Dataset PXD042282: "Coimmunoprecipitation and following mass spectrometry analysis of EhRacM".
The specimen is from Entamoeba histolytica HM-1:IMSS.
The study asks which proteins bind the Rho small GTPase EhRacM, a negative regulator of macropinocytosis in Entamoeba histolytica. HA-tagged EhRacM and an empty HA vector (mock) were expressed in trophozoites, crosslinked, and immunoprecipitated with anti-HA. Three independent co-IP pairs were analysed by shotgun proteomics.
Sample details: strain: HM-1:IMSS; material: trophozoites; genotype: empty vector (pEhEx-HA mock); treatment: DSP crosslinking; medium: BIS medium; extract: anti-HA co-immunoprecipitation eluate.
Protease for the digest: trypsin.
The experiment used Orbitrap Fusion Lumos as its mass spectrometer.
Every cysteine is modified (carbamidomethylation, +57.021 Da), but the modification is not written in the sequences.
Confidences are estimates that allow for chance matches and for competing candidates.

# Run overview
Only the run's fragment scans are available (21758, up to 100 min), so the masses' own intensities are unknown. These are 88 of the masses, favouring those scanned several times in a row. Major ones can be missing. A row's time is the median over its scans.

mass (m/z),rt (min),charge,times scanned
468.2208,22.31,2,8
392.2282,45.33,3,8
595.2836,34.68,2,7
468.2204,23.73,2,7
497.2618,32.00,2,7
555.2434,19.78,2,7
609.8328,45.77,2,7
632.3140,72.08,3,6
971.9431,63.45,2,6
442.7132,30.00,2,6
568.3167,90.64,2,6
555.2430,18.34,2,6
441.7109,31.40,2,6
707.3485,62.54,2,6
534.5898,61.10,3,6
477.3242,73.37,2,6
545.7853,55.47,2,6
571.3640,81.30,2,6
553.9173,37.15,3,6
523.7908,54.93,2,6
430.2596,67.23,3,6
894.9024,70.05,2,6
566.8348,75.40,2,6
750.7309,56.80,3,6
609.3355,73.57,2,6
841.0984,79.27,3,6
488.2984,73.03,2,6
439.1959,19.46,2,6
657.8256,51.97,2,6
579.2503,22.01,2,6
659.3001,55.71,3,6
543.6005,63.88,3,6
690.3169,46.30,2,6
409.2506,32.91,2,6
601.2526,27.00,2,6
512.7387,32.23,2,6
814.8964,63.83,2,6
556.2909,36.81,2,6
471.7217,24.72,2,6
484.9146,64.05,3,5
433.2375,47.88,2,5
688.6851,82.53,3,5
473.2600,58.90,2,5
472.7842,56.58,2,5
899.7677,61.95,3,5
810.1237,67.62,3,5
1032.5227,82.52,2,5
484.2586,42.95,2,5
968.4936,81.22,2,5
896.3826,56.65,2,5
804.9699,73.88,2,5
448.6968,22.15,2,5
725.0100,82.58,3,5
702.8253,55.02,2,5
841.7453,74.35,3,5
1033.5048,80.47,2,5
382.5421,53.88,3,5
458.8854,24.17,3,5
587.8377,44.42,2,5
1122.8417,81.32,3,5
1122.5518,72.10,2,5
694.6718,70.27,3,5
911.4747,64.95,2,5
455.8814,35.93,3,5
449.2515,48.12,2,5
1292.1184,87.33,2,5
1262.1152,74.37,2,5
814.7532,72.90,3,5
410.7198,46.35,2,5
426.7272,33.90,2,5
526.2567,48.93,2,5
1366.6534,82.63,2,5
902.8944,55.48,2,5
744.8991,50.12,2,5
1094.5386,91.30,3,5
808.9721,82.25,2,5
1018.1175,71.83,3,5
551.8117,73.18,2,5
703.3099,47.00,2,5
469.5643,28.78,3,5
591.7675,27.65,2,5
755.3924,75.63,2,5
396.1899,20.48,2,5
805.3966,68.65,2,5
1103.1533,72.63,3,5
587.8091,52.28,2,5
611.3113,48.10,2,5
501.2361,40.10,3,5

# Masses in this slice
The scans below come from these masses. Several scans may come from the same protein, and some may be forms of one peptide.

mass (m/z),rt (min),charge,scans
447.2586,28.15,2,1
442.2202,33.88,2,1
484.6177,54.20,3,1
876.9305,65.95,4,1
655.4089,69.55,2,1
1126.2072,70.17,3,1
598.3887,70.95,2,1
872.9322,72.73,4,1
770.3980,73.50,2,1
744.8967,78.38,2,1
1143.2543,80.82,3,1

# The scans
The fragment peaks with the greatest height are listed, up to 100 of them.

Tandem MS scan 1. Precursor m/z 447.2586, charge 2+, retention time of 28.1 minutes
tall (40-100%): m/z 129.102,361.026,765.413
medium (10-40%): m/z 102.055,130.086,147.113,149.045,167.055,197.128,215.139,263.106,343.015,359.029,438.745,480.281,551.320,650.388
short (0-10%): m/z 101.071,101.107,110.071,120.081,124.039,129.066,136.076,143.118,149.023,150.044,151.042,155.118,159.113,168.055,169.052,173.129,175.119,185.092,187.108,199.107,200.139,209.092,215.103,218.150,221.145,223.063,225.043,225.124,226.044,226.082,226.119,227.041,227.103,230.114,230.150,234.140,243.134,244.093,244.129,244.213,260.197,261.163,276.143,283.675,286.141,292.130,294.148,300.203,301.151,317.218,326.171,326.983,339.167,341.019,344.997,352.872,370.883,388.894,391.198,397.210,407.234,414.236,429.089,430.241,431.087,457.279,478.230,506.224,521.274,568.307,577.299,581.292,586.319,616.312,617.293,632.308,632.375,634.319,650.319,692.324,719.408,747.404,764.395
Marked peaks: y1 (147.113), y2 (260.197), y3 (317.218), y4 (480.281), y5 (551.320), y6 (650.388), y7 (765.413), b2 (244.129), b4 (414.236), b5 (577.299), b6 (634.319), b7 (747.404), y1-H2O (129.102), y1-NH3 (130.086), b2-H2O (226.119), b2-NH3 (227.103), b3-NH3 (326.171), b4-NH3 (397.210), b4-NH3 2+ (199.107), b6-H2O (616.312), b6-NH3 (617.293), a1 (101.107), a7 (719.408), parent-NH3 2+ (438.745), int DVA (286.141), int AYG (292.130), int VAYG (391.198), Imm-Y (136.076)
Peptide call: KDVAYGIK
Confidence: high
From: Elongation factor 1 beta, putative (EHI_146390, B1N4F4)

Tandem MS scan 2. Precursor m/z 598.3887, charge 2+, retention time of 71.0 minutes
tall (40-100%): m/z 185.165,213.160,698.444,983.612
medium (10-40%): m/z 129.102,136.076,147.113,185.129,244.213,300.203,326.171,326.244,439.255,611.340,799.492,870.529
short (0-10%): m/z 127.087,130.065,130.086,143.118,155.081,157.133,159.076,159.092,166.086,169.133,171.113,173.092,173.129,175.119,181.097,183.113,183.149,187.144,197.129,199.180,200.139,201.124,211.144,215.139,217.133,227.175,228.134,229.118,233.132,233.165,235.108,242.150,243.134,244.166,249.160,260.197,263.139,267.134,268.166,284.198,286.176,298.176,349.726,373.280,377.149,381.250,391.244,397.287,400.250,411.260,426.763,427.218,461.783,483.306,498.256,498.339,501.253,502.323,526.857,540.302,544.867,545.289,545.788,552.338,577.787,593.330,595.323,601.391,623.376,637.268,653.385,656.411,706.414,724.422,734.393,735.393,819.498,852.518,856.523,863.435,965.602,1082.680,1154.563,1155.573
Marked peaks: y1 (147.113), y2 (260.197), y3 (373.280), y4 (502.323), y5 (601.391), y6 (698.444), y6 2+ (349.726), y7 (799.492), y7 2+ (400.250), y8 (870.529), y9 (983.612), y10 (1082.680), b2 (213.160), b3 (326.244), y1-H2O (129.102), y1-NH3 (130.086), y7-H2O 2+ (391.244), y8-H2O (852.518), y8-H2O 2+ (426.763), y9-H2O (965.602), y9-H2O 2+ (483.306), a2 (185.165), int AT-H2O (155.081), int LA-CO (157.133), int PV-CO (169.133), int AT (173.092), int LA (185.129), int PV (197.129), int II-CO (199.180), int VE-CO (201.124), int EI-CO (215.139), int II (227.175), int VE (229.118), int EI (243.134), int LAT-H2O (268.166), int VLA (284.198), int LAT (286.176), int TPV (298.176), int PVE (326.171), int TPVE (427.218), int PVEI (439.255), int PVEII (552.338)
Peptide call: IVLATPVEIIK
Confidence: high
From: JAB1/MPN/MOV34 metalloenzyme domain-containing protein (EHI_112800, C4M9L9)
Likely interfering peptide: FKIPGLLVM(ox)DTPGHEAFNNLR, 4+, precursor 597.07. Ions: y1 (175.119), b6 (656.411), y6 (734.393), y7 (863.435), y10 (1154.563)

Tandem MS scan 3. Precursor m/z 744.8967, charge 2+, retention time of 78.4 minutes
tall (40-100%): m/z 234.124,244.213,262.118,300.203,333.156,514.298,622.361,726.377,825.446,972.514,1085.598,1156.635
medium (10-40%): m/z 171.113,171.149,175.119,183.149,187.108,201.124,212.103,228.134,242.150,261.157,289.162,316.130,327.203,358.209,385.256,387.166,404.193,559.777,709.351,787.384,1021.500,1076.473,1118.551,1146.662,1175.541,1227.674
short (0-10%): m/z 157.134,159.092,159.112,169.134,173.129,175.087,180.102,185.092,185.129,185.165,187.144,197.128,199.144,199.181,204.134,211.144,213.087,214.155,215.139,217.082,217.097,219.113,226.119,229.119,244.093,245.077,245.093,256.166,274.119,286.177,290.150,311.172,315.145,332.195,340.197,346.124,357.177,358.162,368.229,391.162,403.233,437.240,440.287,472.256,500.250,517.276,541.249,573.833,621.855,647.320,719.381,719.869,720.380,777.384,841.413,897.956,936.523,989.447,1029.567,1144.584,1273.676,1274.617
Marked peaks: y1 (175.119), y3 (385.256), y4 (514.298), y6 (726.377), y7 (825.446), y8 (972.514), y9 (1085.598), y10 (1156.635), y11 (1227.674), b2 (262.118), b3 (333.156), b4 (404.193), b5 (517.276), y3-NH3 (368.229), y6-NH3 (709.351), b2-NH3 (245.093), b3-H2O (315.145), b3-NH3 (316.130), b4-NH3 (387.166), b5-NH3 (500.250), b6-NH3 (647.320), a2 (234.124), int AL-CO (157.134), int VP-CO (169.134), int PI-CO (183.149), int PD-CO (185.092), int AL (185.129), int VP (197.128), int PI (211.144), int PD (213.087), int DE-CO (217.082), int FA (219.113), int DE (245.077), int AAL (256.166), int LF (261.157), int FAA (290.150), int ALF (332.195), int FAAL (403.233)
Peptide call: NFAALFVPDEPIR
Confidence: high
From: U1 small nuclear ribonucleoprotein subunit, putative (EHI_153670, C4LSE9)

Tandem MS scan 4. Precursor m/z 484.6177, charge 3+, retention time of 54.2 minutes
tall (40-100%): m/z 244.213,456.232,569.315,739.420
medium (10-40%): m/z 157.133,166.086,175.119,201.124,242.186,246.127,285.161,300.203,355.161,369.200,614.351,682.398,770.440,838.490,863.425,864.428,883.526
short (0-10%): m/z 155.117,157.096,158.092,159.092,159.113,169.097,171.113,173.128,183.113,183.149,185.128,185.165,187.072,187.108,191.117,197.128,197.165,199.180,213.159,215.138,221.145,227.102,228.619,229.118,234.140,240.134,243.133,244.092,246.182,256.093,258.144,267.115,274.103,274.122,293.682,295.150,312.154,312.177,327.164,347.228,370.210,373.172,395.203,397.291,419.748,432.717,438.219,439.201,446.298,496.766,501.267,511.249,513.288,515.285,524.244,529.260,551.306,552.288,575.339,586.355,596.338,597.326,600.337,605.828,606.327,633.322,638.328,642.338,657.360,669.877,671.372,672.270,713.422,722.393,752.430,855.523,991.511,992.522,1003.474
Marked peaks: y1 (175.119), y2 (312.177), y3 (369.200), y4 (456.232), y4 2+ (228.619), y5 (569.315), y5 2+ (285.161), y6 (682.398), y7 (739.420), y7 2+ (370.210), y8 (838.490), y8 2+ (419.748), y12 2+ (605.828), y13 2+ (669.877), b2 (242.186), b5 (515.285), b5 2+ (258.144), b6 (614.351), b7 (713.422), b8 (770.440), b9 (883.526), y1-NH3 (158.092), y2-NH3 (295.150), y4-H2O (438.219), y4-NH3 (439.201), y5-H2O (551.306), y5-NH3 (552.288), y7-NH3 (722.393), b6-H2O (596.338), b6-NH3 (597.326), b8-H2O (752.430), a6 (586.355), int VG (157.096), int SV-CO (159.113), int SV-H2O (169.097), int GL (171.113), int LS-CO (173.128), int LS-H2O (183.113), int GE (187.072), int SV (187.108), int LS (201.124), int GES-H2O (256.093), int GES (274.103), int GESV (373.172), int LSGH (395.203), y4 2+ iso1 (229.118), y12 2+ iso1 (606.327)
Peptide call: LKGESVVGLLSGHR
Confidence: high
From: JAB1/MPN/MOV34 metalloenzyme domain-containing protein (EHI_112800, C4M9L9)

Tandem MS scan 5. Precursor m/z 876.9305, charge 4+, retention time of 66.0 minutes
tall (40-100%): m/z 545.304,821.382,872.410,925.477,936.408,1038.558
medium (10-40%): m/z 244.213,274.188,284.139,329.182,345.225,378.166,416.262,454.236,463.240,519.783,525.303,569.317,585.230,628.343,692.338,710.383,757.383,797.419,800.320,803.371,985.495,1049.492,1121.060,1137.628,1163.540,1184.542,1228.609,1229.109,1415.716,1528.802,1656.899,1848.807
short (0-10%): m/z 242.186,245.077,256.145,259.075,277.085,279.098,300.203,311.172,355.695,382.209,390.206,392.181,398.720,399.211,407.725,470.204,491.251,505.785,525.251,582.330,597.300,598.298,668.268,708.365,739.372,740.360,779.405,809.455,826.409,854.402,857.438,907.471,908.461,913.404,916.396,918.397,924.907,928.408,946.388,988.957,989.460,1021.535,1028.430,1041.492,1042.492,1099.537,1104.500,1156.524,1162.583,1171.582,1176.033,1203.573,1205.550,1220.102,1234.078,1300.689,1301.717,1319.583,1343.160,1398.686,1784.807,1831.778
Marked peaks: y2 (274.188), y3 (345.225), y4 (416.262), y5 (545.304), y6 (692.338), y7 (821.382), y8 (936.408), y9 (1049.492), y9 2+ (525.251), y10 (1163.540), y16 (1848.807), y16 2+ (924.907), y17 2+ (988.957), y20 2+ (1184.542), y21 2+ (1234.078), b3 (329.182), b5 (525.303), b6 (582.330), b7 (710.383), b7 2+ (355.695), b8 (797.419), b8 2+ (399.211), b9 (925.477), b9 2+ (463.240), b10 (1038.558), b10 2+ (519.783), b11 (1137.628), b11 2+ (569.317), b12 (1300.689), b13 (1415.716), b13 2+ (708.365), b14 (1528.802), b15 (1656.899), b20 2+ (1121.060), b21 2+ (1171.582), b22 2+ (1228.609), y6-CH4SO (628.343), y7-CH4SO (757.383), y7-H2O (803.371), y8-CH4SO (872.410), y8-H2O (918.397), y9-CH4SO (985.495), y10-CH4SO (1099.537), y16-CH4SO (1784.807), y16-NH3 (1831.778), y16-NH3 2+ (916.396), y20-NH3 2+ (1176.033), b3-H2O (311.172), b8-H2O (779.405), b8-H2O 2+ (390.206), b9-H2O (907.471), b9-H2O 2+ (454.236), b10-NH3 (1021.535), b13-NH3 (1398.686), b21-H2O 2+ (1162.583), b22-NH3 2+ (1220.102), int IK (242.186), int ED (245.077), int PW-CO (256.145), int EM(ox)-H2O (259.075), int EM(ox) (277.085), int YD (279.098), int PW (284.139), int VYD (378.166), int PVGQ (382.209), int YDI (392.181), int PWGE (470.204), int IVYD (491.251), int PWGED (585.230), int PVGQSQ (597.300), y17 2+ iso1 (989.460), b22 2+ iso1 (1229.109)
Peptide call: KAEPVGQSQIVYDIKPWGEDTNLDEM(ox)EAAVR
Confidence: high
From: Elongation factor 1 beta, putative (EHI_146390, B1N4F4)

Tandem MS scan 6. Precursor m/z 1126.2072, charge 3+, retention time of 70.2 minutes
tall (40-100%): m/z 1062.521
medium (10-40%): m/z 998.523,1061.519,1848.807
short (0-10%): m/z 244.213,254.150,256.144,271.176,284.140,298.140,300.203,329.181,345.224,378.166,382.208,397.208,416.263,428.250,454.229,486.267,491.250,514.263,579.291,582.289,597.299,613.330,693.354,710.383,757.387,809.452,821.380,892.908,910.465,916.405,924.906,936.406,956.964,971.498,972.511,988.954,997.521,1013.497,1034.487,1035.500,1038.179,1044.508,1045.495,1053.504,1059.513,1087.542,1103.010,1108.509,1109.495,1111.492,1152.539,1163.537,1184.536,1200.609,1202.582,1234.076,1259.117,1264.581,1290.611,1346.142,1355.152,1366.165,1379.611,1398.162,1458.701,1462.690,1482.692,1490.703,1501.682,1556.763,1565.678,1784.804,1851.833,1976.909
Against scan 5, the neutral mass is about 128.09 Da lighter. The peaks in common include scan 5's y7, y8, y10, y16, y16 2+, y17 2+, y20 2+ and y21 2+. Moved by the same mass: that scan's b5 to 397.208 (b4 here), b6 to 454.229 (b5 here), b7 to 582.289 (b6 here), b10 to 910.465 (b9 here).
Marked peaks: y3 (345.224), y4 (416.263), y7 (821.380), y8 (936.406), y10 (1163.537), y11 (1264.581), y12 (1379.611), y14 (1565.678), y16 (1848.807), y16 2+ (924.906), y17 (1976.909), y17 2+ (988.954), y18 2+ (1045.495), y19 2+ (1103.010), y20 2+ (1184.536), y21 2+ (1234.076), y22 2+ (1290.611), y24 2+ (1398.162), y26 2+ (1490.703), y28 3+ (1059.513), b3 (298.140), b4 (397.208), b5 (454.229), b6 (582.289), b9 (910.465), y7-CH4SO (757.387), y14-CH4SO (1501.682), y16-CH4SO (1784.804), y16-CH4SO 2+ (892.908), y18-CH4SO 2+ (1013.497), y20-CH4SO 2+ (1152.539), y23-NH3 2+ (1346.142), y24-CH4SO 2+ (1366.165), y26-CH4SO 2+ (1458.701), int PVG (254.150), int SQI (329.181), int VYD (378.166), int PVGQ (382.208), int SQIV (428.250), int IVYD (491.250), int PVGQSQ (597.299)
Peptide call: AEPVGQSQIVYDIKPWGEDTNLDEM(ox)EAAVR
Confidence: high
From: Elongation factor 1 beta, putative (EHI_146390, B1N4F4)

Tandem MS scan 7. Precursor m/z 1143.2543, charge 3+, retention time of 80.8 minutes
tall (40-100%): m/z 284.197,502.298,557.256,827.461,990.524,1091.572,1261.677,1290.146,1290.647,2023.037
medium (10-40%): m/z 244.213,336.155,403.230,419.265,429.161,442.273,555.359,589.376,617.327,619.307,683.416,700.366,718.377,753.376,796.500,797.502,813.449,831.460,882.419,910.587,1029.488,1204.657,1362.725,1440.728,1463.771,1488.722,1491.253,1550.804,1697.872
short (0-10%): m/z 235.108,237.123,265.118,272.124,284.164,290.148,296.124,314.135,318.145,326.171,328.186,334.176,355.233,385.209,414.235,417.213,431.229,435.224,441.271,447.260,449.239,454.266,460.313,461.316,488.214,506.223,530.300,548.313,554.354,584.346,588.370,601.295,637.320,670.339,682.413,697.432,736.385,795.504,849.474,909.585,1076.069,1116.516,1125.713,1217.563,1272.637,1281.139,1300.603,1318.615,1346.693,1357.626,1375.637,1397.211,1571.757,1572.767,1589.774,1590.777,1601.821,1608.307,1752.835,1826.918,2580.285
Marked peaks: y2 (290.148), y3 (403.230), y4 (502.298), y5 (617.327), y7 (827.461), y7 2+ (414.235), y8 (990.524), y9 (1091.572), y10 (1204.657), y11 (1261.677), y12 (1362.725), y13 (1463.771), y14 (1550.804), y15 (1697.872), y16 (1826.918), y18 (2023.037), y19 2+ (1076.069), y23 2+ (1290.146), y24 2+ (1346.693), y25 2+ (1397.211), y26 2+ (1440.728), y27 2+ (1491.253), y29 2+ (1608.307), b3 (284.197), b4 (447.260), b5 (548.313), b7 (736.385), b8 (849.474), y23-H2O 2+ (1281.139), b5-H2O (530.300), b7-H2O (718.377), b8-H2O (831.460), a4 (419.265), int AY (235.108), int YT-CO (237.123), int YT (265.118), int PSE-H2O (296.124), int PSE (314.135), int AYT-H2O (318.145), int PVE (326.171), int IDV (328.186), int VAY (334.176), int AYT (336.155), int PSED (429.161), int VAYT (435.224), int IDVL (441.271), int KPVE (454.266), int PSEDK (557.256), y23 2+ iso1 (1290.647)
Peptide call: IVAYTSTLPSEDKPVEFSTTGITYPIDVLDR
Confidence: high
From: JAB1/MPN/MOV34 metalloenzyme domain-containing protein (EHI_112800, C4M9L9)

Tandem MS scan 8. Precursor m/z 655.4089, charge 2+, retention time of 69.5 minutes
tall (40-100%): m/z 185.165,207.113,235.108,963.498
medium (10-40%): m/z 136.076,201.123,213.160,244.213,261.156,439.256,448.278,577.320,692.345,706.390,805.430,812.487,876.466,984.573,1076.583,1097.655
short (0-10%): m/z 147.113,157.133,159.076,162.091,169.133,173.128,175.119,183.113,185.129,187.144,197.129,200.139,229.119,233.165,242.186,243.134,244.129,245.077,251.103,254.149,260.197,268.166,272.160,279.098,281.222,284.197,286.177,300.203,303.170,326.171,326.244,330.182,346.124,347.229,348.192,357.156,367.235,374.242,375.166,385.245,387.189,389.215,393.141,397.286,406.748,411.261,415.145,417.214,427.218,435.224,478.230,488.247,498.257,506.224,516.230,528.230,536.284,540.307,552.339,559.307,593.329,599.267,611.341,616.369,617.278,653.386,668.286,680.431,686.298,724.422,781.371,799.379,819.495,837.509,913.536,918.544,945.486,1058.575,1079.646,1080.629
Relative to scan 2, this peptide measures about 114.04 Da heavier. Recurring here: that scan's b2 and b3. Shifted by that mass, divided by the ion's charge: that scan's y1 to 261.156 (y2 here), y2 to 374.242 (y3 here), y4 to 616.369 (y5 here), y6 to 812.487 (y7 here), y6 2+ to 406.748 (y7 2+ here).
Marked peaks: y2 (261.156), y3 (374.242), y5 (616.369), y7 (812.487), y7 2+ (406.748), y8 (913.536), y9 (984.573), y10 (1097.655), b2 (213.160), b3 (326.244), y2-NH3 (244.129), y10-H2O (1079.646), y10-NH3 (1080.629), a2 (185.165), int LAT-H2O (268.166), int VLA (284.197), int LAT (286.177), int PVE (326.171), int VLAT (385.245), int TPVE (427.218), int PVEI (439.256), int PVEII (552.339), int PVEIIK (680.431)
Peptide call: IVLATPVEIIKN
Confidence: high
From: JAB1/MPN/MOV34 metalloenzyme domain-containing protein (EHI_112800, C4M9L9)
Likely interfering peptide: SFISALDETSLK, 2+, precursor 655.84. Ions: y1 (147.113), b2 (235.108), y2 (260.197), y3 (347.229), b3 (348.192), b4 (435.224), y4 (448.278), y5 (577.320), y6 (692.345), y7 (805.430), y8 (876.466), y9 (963.498), y10 (1076.583)

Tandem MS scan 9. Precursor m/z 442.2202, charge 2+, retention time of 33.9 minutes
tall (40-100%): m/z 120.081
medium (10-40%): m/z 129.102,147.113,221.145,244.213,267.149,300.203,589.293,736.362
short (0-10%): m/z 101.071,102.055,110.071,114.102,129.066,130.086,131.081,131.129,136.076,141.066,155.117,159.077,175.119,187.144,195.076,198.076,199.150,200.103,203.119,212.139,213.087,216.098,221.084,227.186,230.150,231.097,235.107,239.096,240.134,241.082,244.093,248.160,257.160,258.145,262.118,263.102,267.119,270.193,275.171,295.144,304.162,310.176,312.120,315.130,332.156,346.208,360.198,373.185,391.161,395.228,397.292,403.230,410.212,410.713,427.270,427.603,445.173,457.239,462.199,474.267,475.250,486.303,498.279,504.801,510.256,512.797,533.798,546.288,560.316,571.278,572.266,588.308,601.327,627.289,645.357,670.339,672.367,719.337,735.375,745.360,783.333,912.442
Marked peaks: y1 (147.113), y2 (275.171), y3 (346.208), y4 (475.250), y5 (589.293), y6 (736.362), b2 (295.144), y1-H2O (129.102), y1-NH3 (130.086), y2-H2O (257.160), y2-NH3 (258.145), y4-H2O (457.239), y5-H2O (571.278), y5-NH3 (572.266), y6-NH3 (719.337), a2 (267.149), int AQ (200.103), int NE-CO (216.098), int NE (244.093), int FN (262.118), int NEA (315.130), int FNE (391.161), int FNEA (462.199), Imm-Q (101.071), Imm-E (102.055), Imm-F (120.081)
Peptide call: FFNEAQK
Confidence: high
From: JAB1/MPN/MOV34 metalloenzyme domain-containing protein (EHI_112800, C4M9L9)

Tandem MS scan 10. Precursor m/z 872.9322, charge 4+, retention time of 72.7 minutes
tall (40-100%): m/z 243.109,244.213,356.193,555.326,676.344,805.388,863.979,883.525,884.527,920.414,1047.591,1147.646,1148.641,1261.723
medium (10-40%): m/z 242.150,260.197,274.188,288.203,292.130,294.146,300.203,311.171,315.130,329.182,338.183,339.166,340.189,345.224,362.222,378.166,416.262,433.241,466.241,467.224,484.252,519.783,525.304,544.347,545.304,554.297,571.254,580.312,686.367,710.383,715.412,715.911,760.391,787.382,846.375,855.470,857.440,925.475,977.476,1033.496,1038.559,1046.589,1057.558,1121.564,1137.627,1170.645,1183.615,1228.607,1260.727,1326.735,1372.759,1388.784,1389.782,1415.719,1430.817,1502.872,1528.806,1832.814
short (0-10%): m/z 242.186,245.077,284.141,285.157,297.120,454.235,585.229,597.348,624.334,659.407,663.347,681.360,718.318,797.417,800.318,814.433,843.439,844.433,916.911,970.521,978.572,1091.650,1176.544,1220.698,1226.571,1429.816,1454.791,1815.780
Compared with scan 5, this peptide measures about 15.99 Da lighter. Recurring here: that scan's b11, b13, b14, b22 2+, y2, y3, y4 and y5. Shifted by that mass: that scan's y6 to 676.344, y7 to 805.388, y8 to 920.414, y9 to 1033.496, y16 to 1832.814.
Marked peaks: y2 (274.188), y3 (345.224), y4 (416.262), y5 (545.304), y6 (676.344), y7 (805.388), y8 (920.414), y9 (1033.496), y16 (1832.814), y16 2+ (916.911), y20 2+ (1176.544), b3 (329.182), b5 (525.304), b7 (710.383), b8 (797.417), b9 (925.475), b10 (1038.559), b10 2+ (519.783), b11 (1137.627), b13 (1415.719), b14 (1528.806), b17 2+ (970.521), b22 2+ (1228.607), y7-H2O (787.382), y16-NH3 (1815.780), b3-H2O (311.171), b9-H2O 2+ (454.235), int AAV (242.150), int VGQ (285.157), int VYD (378.166), int PWGED (585.229)
Peptide call: KAEPVGQSQIVYDIKPWGEDTNLDEMEAAVR
Confidence: high
From: Elongation factor 1 beta, putative (EHI_146390, B1N4F4)
Likely interfering peptide: QNLQITYPLENGIIK, 2+, precursor 872.49. Ions: b2 (243.109), y2 (260.197), b3 (356.193), b4 (484.252), y5 (544.347), y8 (883.525), y9 (1046.589), y11 (1260.727), y12 (1388.784)

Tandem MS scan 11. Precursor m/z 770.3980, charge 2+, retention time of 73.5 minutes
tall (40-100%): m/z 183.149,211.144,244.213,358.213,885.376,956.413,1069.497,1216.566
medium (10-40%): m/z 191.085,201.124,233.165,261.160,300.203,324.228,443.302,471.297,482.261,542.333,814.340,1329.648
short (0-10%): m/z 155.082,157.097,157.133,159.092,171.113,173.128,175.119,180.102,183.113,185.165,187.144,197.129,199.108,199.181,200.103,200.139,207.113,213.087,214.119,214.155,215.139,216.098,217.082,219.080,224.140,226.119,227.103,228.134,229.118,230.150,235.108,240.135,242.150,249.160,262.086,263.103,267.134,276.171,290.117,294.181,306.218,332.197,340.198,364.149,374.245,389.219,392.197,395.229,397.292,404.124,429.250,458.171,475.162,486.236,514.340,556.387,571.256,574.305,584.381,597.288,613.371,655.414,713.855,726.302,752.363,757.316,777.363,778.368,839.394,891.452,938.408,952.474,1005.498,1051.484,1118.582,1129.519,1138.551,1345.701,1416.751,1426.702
Marked peaks: y2 (294.181), y3 (395.229), y4 (482.261), y5 (597.288), y6 (757.316), y7 (814.340), y8 (885.376), y9 (956.413), y10 (1069.497), y11 (1216.566), y12 (1329.648), y13 (1426.702), y13 2+ (713.855), b2 (211.144), b3 (324.228), b4 (471.297), b5 (584.381), b6 (655.414), y2-H2O (276.171), y9-H2O (938.408), y10-H2O (1051.484), b3-H2O (306.218), a2 (183.149), a4 (443.302), a5 (556.387), int AAG (200.103), int LF-CO (233.165), int LF (261.160), int FIA (332.197), int PLF (358.213), int LFI (374.245), int AGCD (404.124), int PLFIA (542.333), int PLFIAA (613.371)
Peptide call: IPLFIAAGCDSTFK
Confidence: high
From: JAB1/MPN/MOV34 metalloenzyme domain-containing protein (EHI_112800, C4M9L9)

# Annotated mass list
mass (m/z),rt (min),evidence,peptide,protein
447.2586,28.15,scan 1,KDVAYGIK,"Elongation factor 1 beta, putative (B1N4F4)"
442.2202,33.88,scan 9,FFNEAQK,JAB1/MPN/MOV34 metalloenzyme domain-containing protein (C4M9L9)
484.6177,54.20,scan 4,LKGESVVGLLSGHR,JAB1/MPN/MOV34 metalloenzyme domain-containing protein (C4M9L9)
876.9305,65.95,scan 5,KAEPVGQSQIVYDIKPWGEDTNLDEM(ox)EAAVR,"Elongation factor 1 beta, putative (B1N4F4)"
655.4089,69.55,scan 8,IVLATPVEIIKN,JAB1/MPN/MOV34 metalloenzyme domain-containing protein (C4M9L9)
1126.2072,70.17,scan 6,AEPVGQSQIVYDIKPWGEDTNLDEM(ox)EAAVR,"Elongation factor 1 beta, putative (B1N4F4)"
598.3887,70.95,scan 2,IVLATPVEIIK,JAB1/MPN/MOV34 metalloenzyme domain-containing protein (C4M9L9)
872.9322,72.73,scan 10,KAEPVGQSQIVYDIKPWGEDTNLDEMEAAVR,"Elongation factor 1 beta, putative (B1N4F4)"
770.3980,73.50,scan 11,IPLFIAAGCDSTFK,JAB1/MPN/MOV34 metalloenzyme domain-containing protein (C4M9L9)
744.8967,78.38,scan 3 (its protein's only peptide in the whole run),NFAALFVPDEPIR,"U1 small nuclear ribonucleoprotein subunit, putative (C4LSE9) (rests on one peptide)"
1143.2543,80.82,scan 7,IVAYTSTLPSEDKPVEFSTTGITYPIDVLDR,JAB1/MPN/MOV34 metalloenzyme domain-containing protein (C4M9L9)

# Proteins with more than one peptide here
- Scans 1, 5, 6 and 10: 3 peptides of Elongation factor 1 beta, putative (EHI_146390, B1N4F4). These scans cover residues 31-61 and 76-83 of its 122 residues.
- Scans 2, 4, 7, 8, 9 and 11: 6 peptides of JAB1/MPN/MOV34 metalloenzyme domain-containing protein (EHI_112800, C4M9L9). These scans cover residues 24-37 and 101-164 of its 164 residues.